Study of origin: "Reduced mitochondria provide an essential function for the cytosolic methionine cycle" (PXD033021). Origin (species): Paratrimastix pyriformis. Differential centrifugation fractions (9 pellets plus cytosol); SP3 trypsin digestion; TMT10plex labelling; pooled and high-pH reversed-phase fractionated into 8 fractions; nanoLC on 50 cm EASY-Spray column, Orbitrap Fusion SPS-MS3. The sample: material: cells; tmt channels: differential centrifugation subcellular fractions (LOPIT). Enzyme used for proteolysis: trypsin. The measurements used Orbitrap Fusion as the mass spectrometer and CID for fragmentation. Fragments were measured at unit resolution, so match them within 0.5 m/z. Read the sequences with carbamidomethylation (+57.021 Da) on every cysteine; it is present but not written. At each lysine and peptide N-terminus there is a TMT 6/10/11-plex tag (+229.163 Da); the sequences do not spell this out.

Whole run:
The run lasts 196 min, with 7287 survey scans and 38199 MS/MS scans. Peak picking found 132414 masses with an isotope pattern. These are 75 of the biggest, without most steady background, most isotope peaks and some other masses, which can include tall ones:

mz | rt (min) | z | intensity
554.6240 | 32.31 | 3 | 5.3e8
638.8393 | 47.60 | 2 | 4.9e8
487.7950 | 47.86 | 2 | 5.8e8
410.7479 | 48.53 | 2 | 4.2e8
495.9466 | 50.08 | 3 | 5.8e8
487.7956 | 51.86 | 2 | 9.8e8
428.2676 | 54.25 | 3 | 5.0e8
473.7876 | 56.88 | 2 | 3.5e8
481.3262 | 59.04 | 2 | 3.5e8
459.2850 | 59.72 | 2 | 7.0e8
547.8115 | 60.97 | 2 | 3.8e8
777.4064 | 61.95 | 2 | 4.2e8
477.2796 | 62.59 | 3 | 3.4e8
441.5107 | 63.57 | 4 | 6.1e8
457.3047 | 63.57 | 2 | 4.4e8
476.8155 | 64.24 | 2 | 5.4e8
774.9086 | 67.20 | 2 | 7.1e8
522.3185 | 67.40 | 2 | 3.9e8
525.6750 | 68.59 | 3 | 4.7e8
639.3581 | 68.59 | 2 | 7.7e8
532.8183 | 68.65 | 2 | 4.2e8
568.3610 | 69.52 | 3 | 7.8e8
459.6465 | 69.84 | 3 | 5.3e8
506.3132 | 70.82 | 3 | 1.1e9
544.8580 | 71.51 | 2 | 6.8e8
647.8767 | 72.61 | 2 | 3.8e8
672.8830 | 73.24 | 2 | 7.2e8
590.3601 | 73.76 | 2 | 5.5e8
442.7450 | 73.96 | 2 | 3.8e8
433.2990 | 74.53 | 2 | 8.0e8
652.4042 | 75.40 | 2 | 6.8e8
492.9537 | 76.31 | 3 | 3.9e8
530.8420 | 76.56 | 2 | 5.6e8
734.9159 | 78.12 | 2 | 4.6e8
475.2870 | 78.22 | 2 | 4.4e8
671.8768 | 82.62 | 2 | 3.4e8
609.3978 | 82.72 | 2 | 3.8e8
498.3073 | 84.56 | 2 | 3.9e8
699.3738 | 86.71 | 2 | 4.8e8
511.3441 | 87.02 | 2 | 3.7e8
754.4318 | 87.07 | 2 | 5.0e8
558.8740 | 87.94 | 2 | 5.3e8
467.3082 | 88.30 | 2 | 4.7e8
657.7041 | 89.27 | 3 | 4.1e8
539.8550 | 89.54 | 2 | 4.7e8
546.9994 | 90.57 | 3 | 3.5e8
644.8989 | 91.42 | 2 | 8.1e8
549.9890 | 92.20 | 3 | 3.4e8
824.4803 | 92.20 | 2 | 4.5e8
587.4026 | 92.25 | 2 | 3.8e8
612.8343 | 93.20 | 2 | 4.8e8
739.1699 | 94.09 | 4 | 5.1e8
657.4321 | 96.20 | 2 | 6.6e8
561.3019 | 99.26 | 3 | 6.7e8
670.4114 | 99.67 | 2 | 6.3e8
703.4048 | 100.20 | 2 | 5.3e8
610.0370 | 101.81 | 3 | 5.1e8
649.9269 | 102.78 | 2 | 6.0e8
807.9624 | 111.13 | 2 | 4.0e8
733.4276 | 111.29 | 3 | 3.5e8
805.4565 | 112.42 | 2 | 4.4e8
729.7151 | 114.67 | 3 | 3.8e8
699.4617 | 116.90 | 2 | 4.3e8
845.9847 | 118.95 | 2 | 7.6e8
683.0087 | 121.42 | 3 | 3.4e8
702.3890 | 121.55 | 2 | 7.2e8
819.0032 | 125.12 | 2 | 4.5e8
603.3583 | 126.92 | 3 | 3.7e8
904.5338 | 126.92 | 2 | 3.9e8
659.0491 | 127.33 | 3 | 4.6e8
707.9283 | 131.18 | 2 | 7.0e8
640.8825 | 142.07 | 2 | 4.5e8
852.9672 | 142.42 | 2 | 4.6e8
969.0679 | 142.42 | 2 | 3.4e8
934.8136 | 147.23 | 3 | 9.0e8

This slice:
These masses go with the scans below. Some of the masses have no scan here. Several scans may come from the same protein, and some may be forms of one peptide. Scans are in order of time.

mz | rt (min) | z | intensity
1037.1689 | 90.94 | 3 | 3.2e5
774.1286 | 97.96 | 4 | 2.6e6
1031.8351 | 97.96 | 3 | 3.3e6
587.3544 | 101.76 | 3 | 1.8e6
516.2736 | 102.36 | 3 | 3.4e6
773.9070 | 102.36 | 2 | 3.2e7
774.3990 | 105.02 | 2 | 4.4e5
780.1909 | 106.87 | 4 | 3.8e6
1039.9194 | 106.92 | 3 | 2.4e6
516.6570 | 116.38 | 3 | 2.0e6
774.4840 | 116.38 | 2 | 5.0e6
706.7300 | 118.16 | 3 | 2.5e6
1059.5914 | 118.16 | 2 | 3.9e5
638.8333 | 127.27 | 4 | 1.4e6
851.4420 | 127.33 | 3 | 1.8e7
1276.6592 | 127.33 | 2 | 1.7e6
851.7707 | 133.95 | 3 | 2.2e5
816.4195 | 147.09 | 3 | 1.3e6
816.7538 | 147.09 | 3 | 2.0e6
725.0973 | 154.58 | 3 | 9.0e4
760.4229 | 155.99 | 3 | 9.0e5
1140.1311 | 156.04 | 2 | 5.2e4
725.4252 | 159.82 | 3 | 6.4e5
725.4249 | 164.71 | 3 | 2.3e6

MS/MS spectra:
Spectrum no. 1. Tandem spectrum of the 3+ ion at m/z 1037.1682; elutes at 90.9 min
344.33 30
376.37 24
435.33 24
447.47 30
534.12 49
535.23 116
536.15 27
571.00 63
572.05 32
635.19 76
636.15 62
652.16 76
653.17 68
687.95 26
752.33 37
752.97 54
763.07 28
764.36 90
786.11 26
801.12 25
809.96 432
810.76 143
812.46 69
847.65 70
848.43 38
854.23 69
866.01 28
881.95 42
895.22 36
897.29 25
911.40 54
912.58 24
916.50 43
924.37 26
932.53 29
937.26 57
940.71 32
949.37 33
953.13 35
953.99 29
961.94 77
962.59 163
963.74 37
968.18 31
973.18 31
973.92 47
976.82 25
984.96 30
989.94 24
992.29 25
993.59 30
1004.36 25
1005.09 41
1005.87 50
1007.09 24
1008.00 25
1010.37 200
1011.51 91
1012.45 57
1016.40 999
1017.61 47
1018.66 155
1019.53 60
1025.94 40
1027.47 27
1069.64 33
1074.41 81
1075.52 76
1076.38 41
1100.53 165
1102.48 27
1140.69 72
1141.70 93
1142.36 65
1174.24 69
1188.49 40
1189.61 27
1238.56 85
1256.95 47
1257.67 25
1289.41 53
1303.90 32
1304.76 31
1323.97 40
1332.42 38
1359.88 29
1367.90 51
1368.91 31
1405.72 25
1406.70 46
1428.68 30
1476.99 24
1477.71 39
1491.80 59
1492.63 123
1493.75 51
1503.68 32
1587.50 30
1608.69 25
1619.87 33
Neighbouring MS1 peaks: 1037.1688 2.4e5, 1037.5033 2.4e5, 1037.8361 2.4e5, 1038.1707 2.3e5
Putative peptide: RVPASEAEAYAEDSGCIYM[Oxidation]ETSAK (firm, 99%)
From: Ras-related protein Rab-5C (PAPYR_1535, A0ABQ8UWB4)
Assignments: 809.96 -> b13^2 | 1018.66 -> b17^2 | 535.23 -> b8^2 | 764.36 -> y5 | 1074.41 -> y7 | 911.40 -> y6 | 534.12 -> y3 | 752.33 -> b12^2 | 1503.68 -> b12 | 912.58 -> y6 M+1

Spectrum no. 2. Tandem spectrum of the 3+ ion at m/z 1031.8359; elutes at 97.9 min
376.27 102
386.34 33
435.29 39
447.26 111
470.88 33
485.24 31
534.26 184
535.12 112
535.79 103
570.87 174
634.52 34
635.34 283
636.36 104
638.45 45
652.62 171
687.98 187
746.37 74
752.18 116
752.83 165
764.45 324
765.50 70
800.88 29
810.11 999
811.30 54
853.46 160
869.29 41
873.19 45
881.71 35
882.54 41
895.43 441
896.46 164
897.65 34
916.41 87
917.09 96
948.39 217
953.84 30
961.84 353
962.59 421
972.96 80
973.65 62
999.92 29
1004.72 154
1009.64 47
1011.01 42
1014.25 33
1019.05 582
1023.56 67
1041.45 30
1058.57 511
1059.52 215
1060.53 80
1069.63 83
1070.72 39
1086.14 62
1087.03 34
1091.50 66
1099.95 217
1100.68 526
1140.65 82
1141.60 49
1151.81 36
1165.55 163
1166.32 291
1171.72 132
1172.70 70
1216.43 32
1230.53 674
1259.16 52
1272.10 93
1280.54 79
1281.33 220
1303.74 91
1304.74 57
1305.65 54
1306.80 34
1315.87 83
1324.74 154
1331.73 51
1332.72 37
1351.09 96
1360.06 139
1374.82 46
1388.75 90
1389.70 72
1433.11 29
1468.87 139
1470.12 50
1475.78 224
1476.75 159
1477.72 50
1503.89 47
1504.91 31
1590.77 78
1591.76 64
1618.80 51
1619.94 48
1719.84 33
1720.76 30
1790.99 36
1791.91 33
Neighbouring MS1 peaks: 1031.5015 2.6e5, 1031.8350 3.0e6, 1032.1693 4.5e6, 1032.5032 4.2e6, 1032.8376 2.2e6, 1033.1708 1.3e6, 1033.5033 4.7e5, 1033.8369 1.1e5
Relative to scan 1, this peptide measures about 16.00 Da lighter. Shared peaks include that scan's b12, b12^2, b13^2, y3 and y5. Shifted by that mass: that scan's y6 to 895.43, y7 to 1058.57.
Putative peptide: RVPASEAEAYAEDSGCIYMETSAK (firm, 99%)
From: Ras-related protein Rab-5C (PAPYR_1535, A0ABQ8UWB4)
Assignments: 810.11 -> b13^2 | 1230.53 -> b20^2 | 1058.57 -> y7 | 895.43 -> y6 | 961.84 -> b16^2 | 764.45 -> y5 | 635.34 -> y4 | 1475.78 -> y11 | 1099.95 -> b18^2 | 1059.52 -> y7 M+1 | 687.98 -> b11^2 | 534.26 -> y3 | 570.87 -> b9^2 | 652.62 -> b10^2 | 752.83 -> b12^2 | 896.46 -> y6 M+1 | 1165.55 -> b19^2 | 853.46 -> b14^2 | 1476.75 -> y11 M+1 | 1360.06 -> b23^2 | 1171.72 -> y8 | 447.26 -> y2 | 535.79 -> b8^2 | 376.27 -> y1 | 1351.09 -> b23-17^2 or b23-18^2 | 1303.74 -> b10 | 1388.75 -> y10 | 1069.63 -> b8 | 1140.65 -> b9 | 1280.54 -> b21^2 | 1590.77 -> y12 | 746.37 -> y5-18 | 1389.70 -> y10 M+1 | 765.50 -> y5 M+1 | 1172.70 -> y8 M+1 | 1591.76 -> y12 M+1 | 1304.74 -> b10 M+1 | 1331.73 -> y9 | 1618.80 -> b13 | 1141.60 -> b9 M+1 | 1619.94 -> b13 M+1 | 1503.89 -> b12 | 1374.82 -> b11 | 435.29 -> b6^2 | 1070.72 -> b8 M+1 | 1332.72 -> y9 M+1 | 386.34 -> b1 | 1719.84 -> y13 | 470.88 -> b7^2 | 485.24 -> b2 | 1504.91 -> b12 M+1 | 1720.76 -> y13 M+1 | 800.88 -> b13-18^2

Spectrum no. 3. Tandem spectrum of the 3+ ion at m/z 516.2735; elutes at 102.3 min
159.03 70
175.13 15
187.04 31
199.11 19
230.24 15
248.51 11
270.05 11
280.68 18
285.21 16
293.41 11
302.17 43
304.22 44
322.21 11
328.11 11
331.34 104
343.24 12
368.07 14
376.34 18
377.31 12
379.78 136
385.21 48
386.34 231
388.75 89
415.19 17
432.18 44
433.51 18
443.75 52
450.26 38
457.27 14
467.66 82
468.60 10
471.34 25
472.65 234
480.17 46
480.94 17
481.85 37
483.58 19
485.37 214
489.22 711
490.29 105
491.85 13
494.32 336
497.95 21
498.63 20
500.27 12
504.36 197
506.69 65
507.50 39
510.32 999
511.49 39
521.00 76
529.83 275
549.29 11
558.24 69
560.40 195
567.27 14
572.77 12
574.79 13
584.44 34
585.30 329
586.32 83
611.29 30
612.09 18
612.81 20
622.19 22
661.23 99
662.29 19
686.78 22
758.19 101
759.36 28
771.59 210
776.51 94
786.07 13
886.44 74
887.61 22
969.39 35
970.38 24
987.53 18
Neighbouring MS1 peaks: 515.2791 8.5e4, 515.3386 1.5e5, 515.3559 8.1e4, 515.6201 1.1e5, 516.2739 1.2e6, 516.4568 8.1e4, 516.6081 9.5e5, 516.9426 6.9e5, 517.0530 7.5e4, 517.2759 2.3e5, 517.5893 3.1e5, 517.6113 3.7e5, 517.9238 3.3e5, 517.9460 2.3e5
Putative peptide: LEIWDTAGQER (firm, 99%)
From: Ras-related protein Rab-5C (PAPYR_1535, A0ABQ8UWB4)
Assignments: 510.32 -> prec-18^3 | 489.22 -> y4 | 494.32 -> b6^2 | 585.30 -> b3 | 386.34 -> b4^2 | 485.37 -> b6-18^2 | 771.59 -> b4 | 560.40 -> y5 | 379.78 -> y7-18^2 | 490.29 -> y4 M+1 | 331.34 -> y6^2 | 661.23 -> y6 | 776.51 -> y7 | 388.75 -> y7^2 | 586.32 -> b3 M+1 | 521.00 -> b7-18^2 | 886.44 -> b5 | 159.03 -> W immonium | 443.75 -> b5^2 | 432.18 -> y3 | 304.22 -> y2 | 481.85 -> y8^2 | 471.34 -> y4-18 | 887.61 -> b5 M+1 | 662.29 -> y6 M+1

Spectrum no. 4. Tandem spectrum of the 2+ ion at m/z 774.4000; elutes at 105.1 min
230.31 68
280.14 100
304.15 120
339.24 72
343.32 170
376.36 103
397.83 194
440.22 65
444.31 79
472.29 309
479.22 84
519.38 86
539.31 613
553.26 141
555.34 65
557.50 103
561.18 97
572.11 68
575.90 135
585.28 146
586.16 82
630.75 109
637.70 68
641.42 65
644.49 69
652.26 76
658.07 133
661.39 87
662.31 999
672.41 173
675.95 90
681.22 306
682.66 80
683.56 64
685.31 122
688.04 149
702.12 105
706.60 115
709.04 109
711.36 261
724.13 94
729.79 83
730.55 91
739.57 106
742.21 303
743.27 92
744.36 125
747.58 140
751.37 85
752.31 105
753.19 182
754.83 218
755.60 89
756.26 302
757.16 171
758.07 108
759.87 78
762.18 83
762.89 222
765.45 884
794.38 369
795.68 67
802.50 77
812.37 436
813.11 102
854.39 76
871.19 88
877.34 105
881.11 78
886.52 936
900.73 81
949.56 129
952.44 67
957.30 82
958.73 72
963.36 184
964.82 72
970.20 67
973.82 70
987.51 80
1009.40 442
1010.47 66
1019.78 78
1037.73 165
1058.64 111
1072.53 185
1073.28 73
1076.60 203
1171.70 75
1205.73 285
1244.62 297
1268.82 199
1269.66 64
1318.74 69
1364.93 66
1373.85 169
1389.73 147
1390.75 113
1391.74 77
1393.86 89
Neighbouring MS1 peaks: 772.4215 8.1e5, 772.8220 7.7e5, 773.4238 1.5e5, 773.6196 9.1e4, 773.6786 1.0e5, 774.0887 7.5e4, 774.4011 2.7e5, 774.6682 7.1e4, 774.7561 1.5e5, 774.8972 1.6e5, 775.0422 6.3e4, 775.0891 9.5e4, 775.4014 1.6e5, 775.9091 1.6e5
Against scan 3, this peptide measures about 0.99 Da heavier. Shared peaks include that scan's b3, b5 and y2.
Putative peptide: LEIWDTAGQ[Deamidated]ER (firm, 98%)
From: Ras-related protein Rab-5C (PAPYR_1535, A0ABQ8UWB4)
Assignments: 662.31 -> y6 | 886.52 -> b5 | 765.45 -> prec-18^2 | 472.29 -> b2 | 1244.62 -> b9 | 1076.60 -> y9 | 963.36 -> y8 | 343.32 -> b1 | 585.28 -> b3 | 304.15 -> y2 | 1058.64 -> b7 | 557.50 -> a3 | 561.18 -> y5 | 987.51 -> b6 | 444.31 -> a2

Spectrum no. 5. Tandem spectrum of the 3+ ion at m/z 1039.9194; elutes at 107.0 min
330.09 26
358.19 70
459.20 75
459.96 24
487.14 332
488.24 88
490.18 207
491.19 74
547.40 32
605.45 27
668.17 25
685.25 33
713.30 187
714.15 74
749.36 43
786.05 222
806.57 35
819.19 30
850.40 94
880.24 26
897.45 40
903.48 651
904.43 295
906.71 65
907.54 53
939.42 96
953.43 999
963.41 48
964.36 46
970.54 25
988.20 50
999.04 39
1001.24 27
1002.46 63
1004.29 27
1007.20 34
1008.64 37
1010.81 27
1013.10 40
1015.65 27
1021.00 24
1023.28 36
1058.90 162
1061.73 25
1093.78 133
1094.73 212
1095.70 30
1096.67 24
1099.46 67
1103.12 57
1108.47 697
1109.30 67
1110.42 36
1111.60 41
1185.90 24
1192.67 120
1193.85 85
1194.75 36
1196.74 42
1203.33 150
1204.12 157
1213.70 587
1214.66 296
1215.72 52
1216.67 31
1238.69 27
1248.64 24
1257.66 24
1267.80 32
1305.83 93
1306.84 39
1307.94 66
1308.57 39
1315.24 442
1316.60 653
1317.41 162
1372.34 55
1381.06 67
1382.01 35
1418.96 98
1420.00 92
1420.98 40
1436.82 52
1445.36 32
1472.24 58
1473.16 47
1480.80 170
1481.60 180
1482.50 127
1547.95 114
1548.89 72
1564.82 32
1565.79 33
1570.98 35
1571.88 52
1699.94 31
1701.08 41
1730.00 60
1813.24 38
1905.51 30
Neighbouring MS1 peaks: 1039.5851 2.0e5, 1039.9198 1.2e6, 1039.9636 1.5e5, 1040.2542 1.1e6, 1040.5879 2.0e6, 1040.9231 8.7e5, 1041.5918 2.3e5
Putative peptide: QEPEPSPVVILEKPNVPGGSDGGK (firm, 99%)
From: Ras-related protein Rab-5C (PAPYR_1535, A0ABQ8UWB4)
Assignments: 953.43 -> b13^2 | 1108.47 -> b16^2 | 1316.60 -> y22^2 | 903.48 -> y8 | 1213.70 -> y11 | 487.14 -> b2 | 1214.66 -> y11 M+1 | 904.43 -> y8 M+1 | 786.05 -> y12^2 | 490.18 -> y3 | 713.30 -> b4 | 1058.90 -> b15^2 | 1203.33 -> y20^2 | 1093.78 -> b8 | 1192.67 -> b9 | 1547.95 -> b12 | 1418.96 -> b11 | 850.40 -> y13^2 | 1305.83 -> b10 | 1420.00 -> b11 M+1 | 488.24 -> b2 M+1 | 1193.85 -> b9 M+1 | 714.15 -> b4 M+1 | 491.19 -> y3 M+1 | 1548.89 -> b12 M+1 | 358.19 -> b1 | 1381.06 -> y23^2 | 1002.46 -> y9 | 749.36 -> y6 | 897.45 -> b6 | 1013.10 -> y16^2 | 1306.84 -> b10 M+1 | 1813.24 -> y14 | 806.57 -> y7 | 1570.98 -> y12 | 1267.80 -> y21^2 | 1699.94 -> y13 | 605.45 -> y4

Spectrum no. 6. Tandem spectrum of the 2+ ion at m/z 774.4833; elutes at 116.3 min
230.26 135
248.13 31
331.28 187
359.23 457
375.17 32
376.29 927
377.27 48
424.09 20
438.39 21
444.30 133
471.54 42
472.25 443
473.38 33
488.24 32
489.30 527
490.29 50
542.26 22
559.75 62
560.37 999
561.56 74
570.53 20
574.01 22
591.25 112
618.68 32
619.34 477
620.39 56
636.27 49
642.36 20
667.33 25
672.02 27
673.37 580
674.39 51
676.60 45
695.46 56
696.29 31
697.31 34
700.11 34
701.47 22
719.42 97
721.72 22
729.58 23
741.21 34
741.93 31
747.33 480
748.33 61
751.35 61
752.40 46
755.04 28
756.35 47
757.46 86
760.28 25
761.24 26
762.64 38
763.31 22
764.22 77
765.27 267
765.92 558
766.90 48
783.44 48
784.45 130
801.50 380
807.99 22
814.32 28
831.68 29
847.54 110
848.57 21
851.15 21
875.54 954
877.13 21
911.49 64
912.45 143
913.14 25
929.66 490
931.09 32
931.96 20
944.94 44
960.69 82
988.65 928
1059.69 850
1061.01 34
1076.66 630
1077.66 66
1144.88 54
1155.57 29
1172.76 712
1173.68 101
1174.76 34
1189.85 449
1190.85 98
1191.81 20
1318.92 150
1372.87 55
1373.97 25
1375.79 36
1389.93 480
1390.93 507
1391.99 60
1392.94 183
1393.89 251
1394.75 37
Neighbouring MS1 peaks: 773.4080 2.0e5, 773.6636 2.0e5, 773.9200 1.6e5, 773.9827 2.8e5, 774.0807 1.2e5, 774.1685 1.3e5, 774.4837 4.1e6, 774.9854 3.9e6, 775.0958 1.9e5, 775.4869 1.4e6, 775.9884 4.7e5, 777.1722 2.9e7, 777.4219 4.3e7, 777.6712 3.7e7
Putative peptide: ELFQQIAIK (firm, 99%)
From: Ras-related protein Rab-5C (PAPYR_1535, A0ABQ8UWB4)
Assignments: 560.37 -> y3 | 875.54 -> b5 | 988.65 -> b6 | 376.29 -> y1 | 1059.69 -> b7 | 1172.76 -> b8 | 1076.66 -> y7 | 673.37 -> y4 | 489.30 -> y2 | 929.66 -> y6 | 747.33 -> b4 | 619.34 -> b3 | 359.23 -> b1 | 1189.85 -> y8 | 472.25 -> b2 | 801.50 -> y5 | 765.27 -> prec-18^2 | 331.28 -> a1 | 912.45 -> y6-17 | 444.30 -> a2 | 784.45 -> y5-17 | 591.25 -> a3 | 847.54 -> a5 | 1173.68 -> b8 M+1 | 1190.85 -> y8 M+1 | 719.42 -> a4 | 561.56 -> y3 M+1 | 1077.66 -> y7 M+1 | 748.33 -> b4 M+1 | 620.39 -> b3 M+1 | 674.39 -> y4 M+1 | 490.29 -> y2 M+1 | 377.27 -> y1 M+1 | 473.38 -> b2 M+1 | 1155.57 -> b8-17

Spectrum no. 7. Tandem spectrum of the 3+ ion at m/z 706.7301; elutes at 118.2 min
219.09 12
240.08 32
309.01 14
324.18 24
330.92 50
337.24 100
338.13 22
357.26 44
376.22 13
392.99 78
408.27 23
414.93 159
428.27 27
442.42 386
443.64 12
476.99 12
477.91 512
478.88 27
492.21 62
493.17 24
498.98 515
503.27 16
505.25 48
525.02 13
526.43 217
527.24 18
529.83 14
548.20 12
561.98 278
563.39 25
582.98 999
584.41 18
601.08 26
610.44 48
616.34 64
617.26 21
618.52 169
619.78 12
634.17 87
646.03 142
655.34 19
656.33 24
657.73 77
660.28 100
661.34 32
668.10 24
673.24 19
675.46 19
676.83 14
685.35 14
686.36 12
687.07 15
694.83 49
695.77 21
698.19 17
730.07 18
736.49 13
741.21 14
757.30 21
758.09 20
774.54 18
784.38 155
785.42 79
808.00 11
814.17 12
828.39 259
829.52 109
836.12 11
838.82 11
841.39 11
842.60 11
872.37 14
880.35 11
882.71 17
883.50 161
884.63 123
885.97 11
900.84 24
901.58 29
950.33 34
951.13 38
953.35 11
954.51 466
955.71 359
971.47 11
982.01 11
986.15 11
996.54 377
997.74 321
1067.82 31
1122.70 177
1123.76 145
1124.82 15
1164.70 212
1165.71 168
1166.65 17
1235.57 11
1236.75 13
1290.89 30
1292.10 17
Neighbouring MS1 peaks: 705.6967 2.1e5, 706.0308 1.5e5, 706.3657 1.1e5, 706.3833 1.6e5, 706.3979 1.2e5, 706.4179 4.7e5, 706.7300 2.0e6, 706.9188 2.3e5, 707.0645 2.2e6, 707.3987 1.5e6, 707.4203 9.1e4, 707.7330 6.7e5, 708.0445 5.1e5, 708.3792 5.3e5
Putative peptide: LCLPAVAPAPAPAPAPAPAH (firm, 99%)
From: Hydrolase (PAPYR_5102, A0ABQ8UNH1)
Assignments: 582.98 -> y13^2 | 498.98 -> y11^2 | 477.91 -> b7^2 | 954.51 -> b7 | 442.42 -> b6^2 | 996.54 -> y11 | 561.98 -> b9^2 | 828.39 -> y9 | 526.43 -> b8^2 | 1164.70 -> y13 | 1122.70 -> b9 | 618.52 -> y14^2 | 1165.71 -> y13 M+1 | 883.50 -> b6 | 414.93 -> y9^2 | 784.38 -> b5 | 1123.76 -> b9 M+1 | 646.03 -> b11^2 | 829.52 -> y9 M+1 | 660.28 -> y7 | 785.42 -> b5 M+1 | 616.34 -> b3 | 492.21 -> y5 | 610.44 -> b10^2 | 661.34 -> y7 M+1 | 563.39 -> y6 | 324.18 -> y3 | 493.17 -> y5 M+1 | 668.10 -> y15^2 | 617.26 -> b3 M+1

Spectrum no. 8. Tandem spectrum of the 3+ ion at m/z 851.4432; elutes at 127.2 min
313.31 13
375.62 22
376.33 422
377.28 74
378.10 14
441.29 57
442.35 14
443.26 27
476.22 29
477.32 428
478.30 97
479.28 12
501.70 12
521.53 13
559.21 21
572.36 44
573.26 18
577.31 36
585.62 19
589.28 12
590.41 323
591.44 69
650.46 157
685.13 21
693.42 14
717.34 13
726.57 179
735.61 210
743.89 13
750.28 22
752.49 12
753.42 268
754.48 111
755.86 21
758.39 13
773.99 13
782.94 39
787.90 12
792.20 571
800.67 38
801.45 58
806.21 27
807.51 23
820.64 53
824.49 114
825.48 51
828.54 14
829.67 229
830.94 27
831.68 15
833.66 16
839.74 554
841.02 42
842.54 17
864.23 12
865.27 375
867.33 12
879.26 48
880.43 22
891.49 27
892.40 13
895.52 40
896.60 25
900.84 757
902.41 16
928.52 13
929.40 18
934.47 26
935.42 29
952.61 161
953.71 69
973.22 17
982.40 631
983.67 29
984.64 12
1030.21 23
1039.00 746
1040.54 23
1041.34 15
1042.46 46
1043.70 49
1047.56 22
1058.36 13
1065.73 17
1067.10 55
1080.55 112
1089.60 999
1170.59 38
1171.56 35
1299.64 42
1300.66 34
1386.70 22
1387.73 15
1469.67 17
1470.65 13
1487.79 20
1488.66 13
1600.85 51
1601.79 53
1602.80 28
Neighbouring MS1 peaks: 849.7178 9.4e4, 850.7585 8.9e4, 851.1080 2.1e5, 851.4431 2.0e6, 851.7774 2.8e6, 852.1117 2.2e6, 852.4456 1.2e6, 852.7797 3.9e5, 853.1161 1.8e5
Putative peptide: NVFCEYQESTIGAAYLTK (firm, 99%)
From: Ras-related protein Rab-5C (PAPYR_1535, A0ABQ8UWB4)
Assignments: 900.84 -> b14^2 | 1039.00 -> b16^2 | 982.40 -> y15^2 or b15^2 | 792.20 -> b11-18^2 | 477.32 -> y2 | 376.33 -> y1 | 865.27 -> b13^2 | 590.41 -> y3 | 753.42 -> y4 | 829.67 -> b12^2 | 735.61 -> b10-18^2 or y4-18 | 952.61 -> y7 | 650.46 -> b8^2 | 824.49 -> y5 | 754.48 -> y4 M+1 | 478.30 -> y2 M+1 | 953.71 -> y7 M+1 | 591.44 -> y3 M+1 | 1601.79 -> b11 M+1 | 1600.85 -> b11 | 825.48 -> y5 M+1 | 1042.46 -> b6 | 1299.64 -> b8 | 895.52 -> y6 | 1170.59 -> b7 | 1171.56 -> b7 M+1 | 1300.66 -> b8 M+1 | 891.49 -> b14-18^2 | 443.26 -> b2 | 934.47 -> y7-18 | 896.60 -> y6 M+1 | 807.51 -> y5-17 | 1386.70 -> b9 | 750.28 -> b4 | 755.86 -> y12^2 | 1387.73 -> b9 M+1

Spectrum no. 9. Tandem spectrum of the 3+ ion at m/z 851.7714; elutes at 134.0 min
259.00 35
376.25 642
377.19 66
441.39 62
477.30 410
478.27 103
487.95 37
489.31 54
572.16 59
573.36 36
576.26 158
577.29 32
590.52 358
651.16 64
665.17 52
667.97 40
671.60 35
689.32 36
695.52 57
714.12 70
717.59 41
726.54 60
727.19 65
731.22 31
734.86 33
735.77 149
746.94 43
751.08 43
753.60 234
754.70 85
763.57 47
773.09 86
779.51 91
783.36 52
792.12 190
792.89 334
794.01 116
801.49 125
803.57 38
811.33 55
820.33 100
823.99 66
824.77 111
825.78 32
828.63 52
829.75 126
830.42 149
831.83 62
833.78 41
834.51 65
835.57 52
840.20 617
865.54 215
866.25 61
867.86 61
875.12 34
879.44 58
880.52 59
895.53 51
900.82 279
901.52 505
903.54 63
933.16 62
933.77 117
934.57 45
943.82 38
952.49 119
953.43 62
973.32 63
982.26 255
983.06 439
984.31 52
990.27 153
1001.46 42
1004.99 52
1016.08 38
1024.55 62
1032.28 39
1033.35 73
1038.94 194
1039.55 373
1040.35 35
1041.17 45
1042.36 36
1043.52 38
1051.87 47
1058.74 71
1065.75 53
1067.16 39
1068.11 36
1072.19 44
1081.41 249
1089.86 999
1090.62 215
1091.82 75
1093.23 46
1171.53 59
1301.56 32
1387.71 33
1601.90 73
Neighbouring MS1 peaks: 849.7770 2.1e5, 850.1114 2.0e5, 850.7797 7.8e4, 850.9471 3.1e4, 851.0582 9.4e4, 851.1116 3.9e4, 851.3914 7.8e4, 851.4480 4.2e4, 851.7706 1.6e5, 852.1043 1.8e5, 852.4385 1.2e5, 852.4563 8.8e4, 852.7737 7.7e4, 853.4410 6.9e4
Compared with scan 8, the neutral mass is about 0.98 Da heavier. Shared peaks include scan 8's b16^2, y1, y2, y3, y4, y5, y6 and y7.
Putative peptide: N[Deamidated]VFCEYQESTIGAAYLTK (fair, 65%); else NVFCEYQ[Deamidated]ESTIGAAYLTK (speculative, 35%)
Too few site-determining ions to place the modification firmly.
From: Ras-related protein Rab-5C (PAPYR_1535, A0ABQ8UWB4)
Assignments (best match): 1089.86 -> b17^2 | 376.25 -> y1 | 477.30 -> y2 | 590.52 -> y3 | 900.82 -> b14^2 | 982.26 -> y15^2 or b15^2 | 753.60 -> y4 | 865.54 -> b13^2 | 1038.94 -> b16^2 | 735.77 -> b10-18^2 | 829.75 -> b12^2 | 801.49 -> b11^2 | 952.49 -> y7 | 824.77 -> y5 | 478.27 -> y2 M+1 | 754.70 -> y4 M+1 | 1601.90 -> b11 | 953.43 -> y7 M+1 | 1171.53 -> b7 | 880.52 -> b5 | 1065.75 -> y8 | 895.53 -> y6 | 1043.52 -> b6 | 1387.71 -> b9 | 825.78 -> y5 M+1

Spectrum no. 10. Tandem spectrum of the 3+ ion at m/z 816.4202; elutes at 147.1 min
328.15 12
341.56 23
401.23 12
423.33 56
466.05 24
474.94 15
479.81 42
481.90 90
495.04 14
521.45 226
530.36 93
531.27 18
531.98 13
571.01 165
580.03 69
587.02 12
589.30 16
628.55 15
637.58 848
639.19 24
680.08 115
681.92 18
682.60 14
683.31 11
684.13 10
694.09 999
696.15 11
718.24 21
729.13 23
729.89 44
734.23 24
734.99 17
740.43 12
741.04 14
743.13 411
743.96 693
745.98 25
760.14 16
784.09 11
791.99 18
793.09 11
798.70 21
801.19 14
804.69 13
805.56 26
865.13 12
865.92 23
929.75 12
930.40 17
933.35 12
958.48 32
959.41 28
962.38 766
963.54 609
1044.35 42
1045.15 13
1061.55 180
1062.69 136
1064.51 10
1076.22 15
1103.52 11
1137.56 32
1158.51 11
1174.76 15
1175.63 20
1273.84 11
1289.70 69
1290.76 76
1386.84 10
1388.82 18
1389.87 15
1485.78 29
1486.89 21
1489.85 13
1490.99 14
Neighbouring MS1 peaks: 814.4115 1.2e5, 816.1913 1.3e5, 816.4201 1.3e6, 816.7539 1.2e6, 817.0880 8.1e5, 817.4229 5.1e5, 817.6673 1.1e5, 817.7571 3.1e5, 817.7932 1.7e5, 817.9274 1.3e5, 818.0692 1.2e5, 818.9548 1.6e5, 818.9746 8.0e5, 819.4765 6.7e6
Putative peptide: EHGEYITVDIVPFEDLWR (firm, 99%)
From: Hydrolase (PAPYR_5102, A0ABQ8UNH1)
Assignments: 694.09 -> b10^2 | 637.58 -> b9^2 | 962.38 -> y7 | 743.13 -> b11^2 | 521.45 -> b7-18^2 | 1061.55 -> y8 | 571.01 -> b8-18^2 | 1062.69 -> y8 M+1 | 530.36 -> b7^2 | 481.90 -> y7^2 | 1289.70 -> y10 | 580.03 -> b8^2 | 423.33 -> b5^2 | 479.81 -> b6^2 | 1137.56 -> b17^2 | 958.48 -> b6 | 1485.78 -> b11 | 865.92 -> b13^2 | 718.24 -> y5 | 1486.89 -> b11 M+1

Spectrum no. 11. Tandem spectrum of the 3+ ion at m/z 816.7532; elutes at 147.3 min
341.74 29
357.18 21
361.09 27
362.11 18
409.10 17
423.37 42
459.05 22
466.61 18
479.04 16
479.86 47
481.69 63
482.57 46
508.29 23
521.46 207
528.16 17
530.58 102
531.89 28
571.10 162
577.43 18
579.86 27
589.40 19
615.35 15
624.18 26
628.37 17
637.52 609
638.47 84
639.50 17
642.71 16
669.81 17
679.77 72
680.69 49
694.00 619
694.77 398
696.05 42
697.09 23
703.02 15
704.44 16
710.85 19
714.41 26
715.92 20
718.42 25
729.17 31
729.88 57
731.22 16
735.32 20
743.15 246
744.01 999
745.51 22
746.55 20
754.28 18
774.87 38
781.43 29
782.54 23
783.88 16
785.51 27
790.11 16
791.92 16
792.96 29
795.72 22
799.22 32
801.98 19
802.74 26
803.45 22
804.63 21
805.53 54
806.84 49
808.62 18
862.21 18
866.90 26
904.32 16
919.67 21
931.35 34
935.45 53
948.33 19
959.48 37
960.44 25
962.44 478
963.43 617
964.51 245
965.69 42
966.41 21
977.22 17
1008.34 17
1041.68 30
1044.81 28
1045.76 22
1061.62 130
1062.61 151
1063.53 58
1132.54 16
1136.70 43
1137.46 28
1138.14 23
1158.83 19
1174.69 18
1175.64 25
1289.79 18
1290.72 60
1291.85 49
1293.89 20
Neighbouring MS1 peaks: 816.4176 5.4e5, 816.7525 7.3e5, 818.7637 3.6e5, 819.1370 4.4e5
Putative peptide: EHGEYITVDIVPFEDLWR at M+1 (firm, 99%)
From: Hydrolase (PAPYR_5102, A0ABQ8UNH1)
Assignments: 694.00 -> b10^2 | 637.52 -> b9^2 | 962.44 -> y7 | 743.15 -> b11^2 | 521.46 -> b7-18^2 | 571.10 -> b8-18^2 or y4-18 | 1061.62 -> y8 | 530.58 -> b7^2 | 361.09 -> y2 | 718.42 -> y5 | 745.51 -> y12^2

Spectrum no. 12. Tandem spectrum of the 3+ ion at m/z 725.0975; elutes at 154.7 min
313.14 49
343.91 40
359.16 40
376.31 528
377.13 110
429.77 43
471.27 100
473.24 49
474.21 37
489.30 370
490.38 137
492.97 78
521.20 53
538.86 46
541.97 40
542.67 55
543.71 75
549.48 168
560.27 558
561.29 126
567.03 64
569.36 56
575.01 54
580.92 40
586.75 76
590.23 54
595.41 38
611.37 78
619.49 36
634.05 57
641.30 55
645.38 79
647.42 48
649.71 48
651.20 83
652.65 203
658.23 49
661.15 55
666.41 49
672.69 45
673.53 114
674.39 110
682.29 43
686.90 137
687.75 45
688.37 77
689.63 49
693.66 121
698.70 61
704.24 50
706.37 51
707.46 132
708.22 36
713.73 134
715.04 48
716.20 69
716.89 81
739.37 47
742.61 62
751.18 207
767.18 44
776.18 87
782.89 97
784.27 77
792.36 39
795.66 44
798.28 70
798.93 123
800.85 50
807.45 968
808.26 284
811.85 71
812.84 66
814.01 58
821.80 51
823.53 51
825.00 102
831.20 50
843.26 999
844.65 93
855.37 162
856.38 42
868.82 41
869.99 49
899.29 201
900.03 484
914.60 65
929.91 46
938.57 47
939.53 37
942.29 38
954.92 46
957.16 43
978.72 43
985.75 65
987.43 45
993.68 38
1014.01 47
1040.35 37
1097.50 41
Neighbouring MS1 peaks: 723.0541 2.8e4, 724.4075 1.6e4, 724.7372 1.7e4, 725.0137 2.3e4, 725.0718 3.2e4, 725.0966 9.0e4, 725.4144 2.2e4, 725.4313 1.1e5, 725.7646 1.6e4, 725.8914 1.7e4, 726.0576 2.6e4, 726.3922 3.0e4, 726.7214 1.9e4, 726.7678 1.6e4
Against scan 6, the neutral mass is about 625.32 Da heavier. Recurring here: scan 6's y1, y2, y3 and y4. Moved by the same mass: that scan's b2 to 1097.50 (b8 here).
Putative peptide: NNINVAELFQQIAIK (firm, 99%)
From: Ras-related protein Rab-5C (PAPYR_1535, A0ABQ8UWB4)
Assignments: 843.26 -> b13^2 | 807.45 -> b12^2 | 560.27 -> y3 | 376.31 -> y1 | 489.30 -> y2 | 751.18 -> b11^2 | 899.29 -> b14^2 | 549.48 -> b8^2 | 855.37 -> b6 | 490.38 -> y2 M+1 | 561.29 -> y3 M+1 | 673.53 -> y4 | 377.13 -> y1 M+1 | 471.27 -> y2-18 | 856.38 -> b6 M+1 | 1097.50 -> b8

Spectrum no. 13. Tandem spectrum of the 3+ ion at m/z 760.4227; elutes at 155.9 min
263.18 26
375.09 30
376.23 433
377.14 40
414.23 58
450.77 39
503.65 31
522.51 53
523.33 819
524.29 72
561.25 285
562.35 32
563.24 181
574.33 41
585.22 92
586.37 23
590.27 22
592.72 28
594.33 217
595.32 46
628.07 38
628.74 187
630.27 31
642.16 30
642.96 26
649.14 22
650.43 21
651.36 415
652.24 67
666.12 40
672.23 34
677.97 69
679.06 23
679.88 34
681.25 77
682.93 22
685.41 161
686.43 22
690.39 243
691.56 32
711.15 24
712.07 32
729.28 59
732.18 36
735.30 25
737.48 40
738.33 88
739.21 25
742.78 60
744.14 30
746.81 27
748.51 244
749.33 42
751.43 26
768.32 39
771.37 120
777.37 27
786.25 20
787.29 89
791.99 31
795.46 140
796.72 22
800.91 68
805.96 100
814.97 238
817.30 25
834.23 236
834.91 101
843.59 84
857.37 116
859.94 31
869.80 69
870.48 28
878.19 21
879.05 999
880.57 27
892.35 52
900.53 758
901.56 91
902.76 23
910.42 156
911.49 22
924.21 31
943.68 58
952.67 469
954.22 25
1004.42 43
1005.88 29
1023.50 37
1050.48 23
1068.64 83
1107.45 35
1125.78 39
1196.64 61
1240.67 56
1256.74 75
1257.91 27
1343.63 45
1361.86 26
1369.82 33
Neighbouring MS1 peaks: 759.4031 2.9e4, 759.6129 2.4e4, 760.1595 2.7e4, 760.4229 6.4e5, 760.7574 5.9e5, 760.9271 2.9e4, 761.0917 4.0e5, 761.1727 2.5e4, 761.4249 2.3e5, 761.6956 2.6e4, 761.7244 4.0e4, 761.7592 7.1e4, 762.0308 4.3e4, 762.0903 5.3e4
Putative peptide: ALFPEIPAGMLDGSGAFK (firm, 99%)
From: Hydrolase (PAPYR_5102, A0ABQ8UNH1)
Assignments: 879.05 -> b16^2 | 523.33 -> y2 | 900.53 -> b6 | 952.67 -> b17^2 | 376.23 -> y1 | 651.36 -> y4 | 561.25 -> b3 | 690.39 -> y12^2 | 814.97 -> b14^2 | 594.33 -> y3 | 628.74 -> b10^2 | 563.24 -> b9^2 | 685.41 -> b11^2 | 910.42 -> y7 | 795.46 -> y6 | 771.37 -> b13^2 | 834.91 -> b15-18^2 or b15-17^2 | 805.96 -> b14-18^2 | 901.56 -> b6 M+1 | 787.29 -> b5 | 738.33 -> y5 | 843.59 -> b15^2 | 1068.64 -> b8 | 1256.74 -> b10 | 524.29 -> y2 M+1 | 652.24 -> y4 M+1 | 414.23 -> b2 | 595.32 -> y3 M+1 | 377.14 -> y1 M+1 | 1023.50 -> y8 | 1369.82 -> b11 | 562.35 -> b3 M+1 | 859.94 -> y15^2 | 777.37 -> y6-18 | 1257.91 -> b10 M+1 | 739.21 -> y5 M+1 | 911.49 -> y7 M+1

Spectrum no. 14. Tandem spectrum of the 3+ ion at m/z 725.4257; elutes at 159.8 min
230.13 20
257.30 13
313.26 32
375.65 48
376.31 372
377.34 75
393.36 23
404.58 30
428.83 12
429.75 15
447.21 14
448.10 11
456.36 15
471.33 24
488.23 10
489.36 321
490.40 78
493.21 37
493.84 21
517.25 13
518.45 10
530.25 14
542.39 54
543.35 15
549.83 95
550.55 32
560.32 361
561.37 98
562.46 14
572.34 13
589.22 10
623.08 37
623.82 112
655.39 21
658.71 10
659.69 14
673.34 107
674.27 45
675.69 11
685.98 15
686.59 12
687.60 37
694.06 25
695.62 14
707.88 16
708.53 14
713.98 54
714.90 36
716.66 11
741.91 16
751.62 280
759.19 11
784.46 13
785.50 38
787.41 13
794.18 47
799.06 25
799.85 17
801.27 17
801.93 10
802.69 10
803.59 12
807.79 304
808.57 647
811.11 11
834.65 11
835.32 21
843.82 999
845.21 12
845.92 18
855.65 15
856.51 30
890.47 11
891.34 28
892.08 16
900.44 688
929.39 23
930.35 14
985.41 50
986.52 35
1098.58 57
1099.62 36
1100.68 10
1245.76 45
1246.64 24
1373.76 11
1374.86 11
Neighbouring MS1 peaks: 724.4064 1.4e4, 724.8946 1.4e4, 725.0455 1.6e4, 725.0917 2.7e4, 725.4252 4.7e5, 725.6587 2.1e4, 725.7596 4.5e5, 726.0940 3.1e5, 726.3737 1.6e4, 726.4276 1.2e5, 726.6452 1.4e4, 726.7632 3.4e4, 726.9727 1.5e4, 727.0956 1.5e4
Putative peptide: N[Deamidated]NINVAELFQQIAIK (tentative, 50%); else NN[Deamidated]INVAELFQQIAIK (tentative, 45%)
Too few site-determining ions to place the modification firmly.
From: Ras-related protein Rab-5C (PAPYR_1535, A0ABQ8UWB4)
Assignments (best match): 843.82 -> b13^2 | 900.44 -> b14^2 | 376.31 -> y1 | 560.32 -> y3 | 489.36 -> y2 | 807.79 -> b12^2 | 751.62 -> b11^2 | 623.82 -> b9^2 | 673.34 -> y4 | 561.37 -> y3 M+1 | 549.83 -> b8^2 | 490.40 -> y2 M+1 | 377.34 -> y1 M+1 | 1098.58 -> b8 | 542.39 -> y3-18 | 985.41 -> b7 | 674.27 -> y4 M+1 | 1245.76 -> b9 | 785.50 -> b5 | 493.21 -> b7^2 | 687.60 -> b10^2 | 1099.62 -> b8 M+1 | 986.52 -> b7 M+1 | 856.51 -> b6 | 799.06 -> b12-18^2 | 471.33 -> y2-18 | 1246.64 -> b9 M+1 | 929.39 -> y6 | 655.39 -> y4-18 | 543.35 -> y3-18 M+1 | 930.35 -> y6 M+1

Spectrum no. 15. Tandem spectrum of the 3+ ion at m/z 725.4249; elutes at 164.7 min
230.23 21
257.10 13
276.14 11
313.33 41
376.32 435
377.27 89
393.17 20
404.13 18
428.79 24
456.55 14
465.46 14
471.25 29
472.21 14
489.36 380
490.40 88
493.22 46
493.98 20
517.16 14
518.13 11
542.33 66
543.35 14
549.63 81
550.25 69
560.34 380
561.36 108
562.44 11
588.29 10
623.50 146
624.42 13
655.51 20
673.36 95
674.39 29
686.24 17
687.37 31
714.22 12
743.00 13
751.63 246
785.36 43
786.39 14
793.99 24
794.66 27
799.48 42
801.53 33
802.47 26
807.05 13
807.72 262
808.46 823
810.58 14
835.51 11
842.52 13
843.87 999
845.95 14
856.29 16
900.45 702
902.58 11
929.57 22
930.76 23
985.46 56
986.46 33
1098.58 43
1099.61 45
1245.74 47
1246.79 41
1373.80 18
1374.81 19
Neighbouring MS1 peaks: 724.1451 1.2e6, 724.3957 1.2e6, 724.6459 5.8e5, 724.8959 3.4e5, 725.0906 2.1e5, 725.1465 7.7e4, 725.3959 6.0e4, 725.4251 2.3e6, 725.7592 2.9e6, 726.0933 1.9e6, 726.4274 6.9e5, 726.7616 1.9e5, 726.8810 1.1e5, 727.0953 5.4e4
Putative peptide: NNIN[Deamidated]VAELFQQIAIK (tentative, 50%); else N[Deamidated]NINVAELFQQIAIK (speculative, 25%); else NN[Deamidated]INVAELFQQIAIK (speculative, 20%)
Too few site-determining ions to place the modification firmly.
From: Ras-related protein Rab-5C (PAPYR_1535, A0ABQ8UWB4)
Assignments (best match): 843.87 -> b13^2 | 900.45 -> b14^2 | 376.32 -> y1 | 489.36 -> y2 | 560.34 -> y3 | 807.72 -> b12^2 | 751.63 -> b11^2 | 623.50 -> b9^2 | 561.36 -> y3 M+1 | 673.36 -> y4 | 377.27 -> y1 M+1 | 490.40 -> y2 M+1 | 549.63 -> b8^2 | 542.33 -> y3-18 | 985.46 -> b7 | 1245.74 -> b9 | 493.22 -> b7^2 | 785.36 -> b5 | 1098.58 -> b8 | 1246.79 -> b9 M+1 | 801.53 -> y5 | 986.46 -> b7 M+1 | 687.37 -> b10^2 | 471.25 -> y2-18 | 674.39 -> y4 M+1 | 428.79 -> b6^2 | 929.57 -> y6 | 786.39 -> b5 M+1

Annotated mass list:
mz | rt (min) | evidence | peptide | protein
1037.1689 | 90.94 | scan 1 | RVPASEAEAYAEDSGCIYM[Oxidation]ETSAK | Ras-related protein Rab-5C (A0ABQ8UWB4)
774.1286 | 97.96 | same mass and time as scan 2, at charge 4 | RVPASEAEAYAEDSGCIYMETSAK | Ras-related protein Rab-5C (A0ABQ8UWB4)
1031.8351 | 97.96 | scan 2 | RVPASEAEAYAEDSGCIYMETSAK | Ras-related protein Rab-5C (A0ABQ8UWB4)
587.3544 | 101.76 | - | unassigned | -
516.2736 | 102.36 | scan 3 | LEIWDTAGQER | Ras-related protein Rab-5C (A0ABQ8UWB4)
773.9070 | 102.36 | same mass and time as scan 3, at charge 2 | LEIWDTAGQER | Ras-related protein Rab-5C (A0ABQ8UWB4)
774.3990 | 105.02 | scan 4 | LEIWDTAGQ[Deamidated]ER | Ras-related protein Rab-5C (A0ABQ8UWB4)
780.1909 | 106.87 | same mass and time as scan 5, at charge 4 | QEPEPSPVVILEKPNVPGGSDGGK | Ras-related protein Rab-5C (A0ABQ8UWB4)
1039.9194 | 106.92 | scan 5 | QEPEPSPVVILEKPNVPGGSDGGK | Ras-related protein Rab-5C (A0ABQ8UWB4)
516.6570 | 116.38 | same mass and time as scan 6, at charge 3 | ELFQQIAIK | Ras-related protein Rab-5C (A0ABQ8UWB4)
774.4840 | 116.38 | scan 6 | ELFQQIAIK | Ras-related protein Rab-5C (A0ABQ8UWB4)
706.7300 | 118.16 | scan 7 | LCLPAVAPAPAPAPAPAPAH | Hydrolase (A0ABQ8UNH1)
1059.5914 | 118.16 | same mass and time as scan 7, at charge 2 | LCLPAVAPAPAPAPAPAPAH | Hydrolase (A0ABQ8UNH1)
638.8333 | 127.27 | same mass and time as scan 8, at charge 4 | NVFCEYQESTIGAAYLTK | Ras-related protein Rab-5C (A0ABQ8UWB4)
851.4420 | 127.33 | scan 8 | NVFCEYQESTIGAAYLTK | Ras-related protein Rab-5C (A0ABQ8UWB4)
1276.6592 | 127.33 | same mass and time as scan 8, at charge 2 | NVFCEYQESTIGAAYLTK | Ras-related protein Rab-5C (A0ABQ8UWB4)
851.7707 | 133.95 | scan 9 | N[Deamidated]VFCEYQESTIGAAYLTK (site uncertain) | Ras-related protein Rab-5C (A0ABQ8UWB4)
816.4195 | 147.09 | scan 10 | EHGEYITVDIVPFEDLWR | Hydrolase (A0ABQ8UNH1)
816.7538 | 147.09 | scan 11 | EHGEYITVDIVPFEDLWR at M+1 | Hydrolase (A0ABQ8UNH1)
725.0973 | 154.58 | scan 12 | NNINVAELFQQIAIK | Ras-related protein Rab-5C (A0ABQ8UWB4)
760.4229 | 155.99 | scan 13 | ALFPEIPAGMLDGSGAFK | Hydrolase (A0ABQ8UNH1)
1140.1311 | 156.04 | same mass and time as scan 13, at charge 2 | ALFPEIPAGMLDGSGAFK | Hydrolase (A0ABQ8UNH1)
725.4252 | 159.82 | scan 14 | N[Deamidated]NINVAELFQQIAIK (site uncertain) | Ras-related protein Rab-5C (A0ABQ8UWB4)
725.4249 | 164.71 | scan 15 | NNIN[Deamidated]VAELFQQIAIK (site uncertain) | Ras-related protein Rab-5C (A0ABQ8UWB4)

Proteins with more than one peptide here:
- Scans 1, 2, 3, 4, 5, 6, 8, 9, 12, 14 and 15: 6 peptides of Ras-related protein Rab-5C (PAPYR_1535, A0ABQ8UWB4). These scans cover residues 31-48, 59-69, 128-166 and 170-193 of its 196 residues.
- Scans 7, 10, 11 and 13: 3 peptides of Hydrolase (PAPYR_5102, A0ABQ8UNH1). These scans cover residues 115-132, 204-221 and 244-263 of its 263 residues.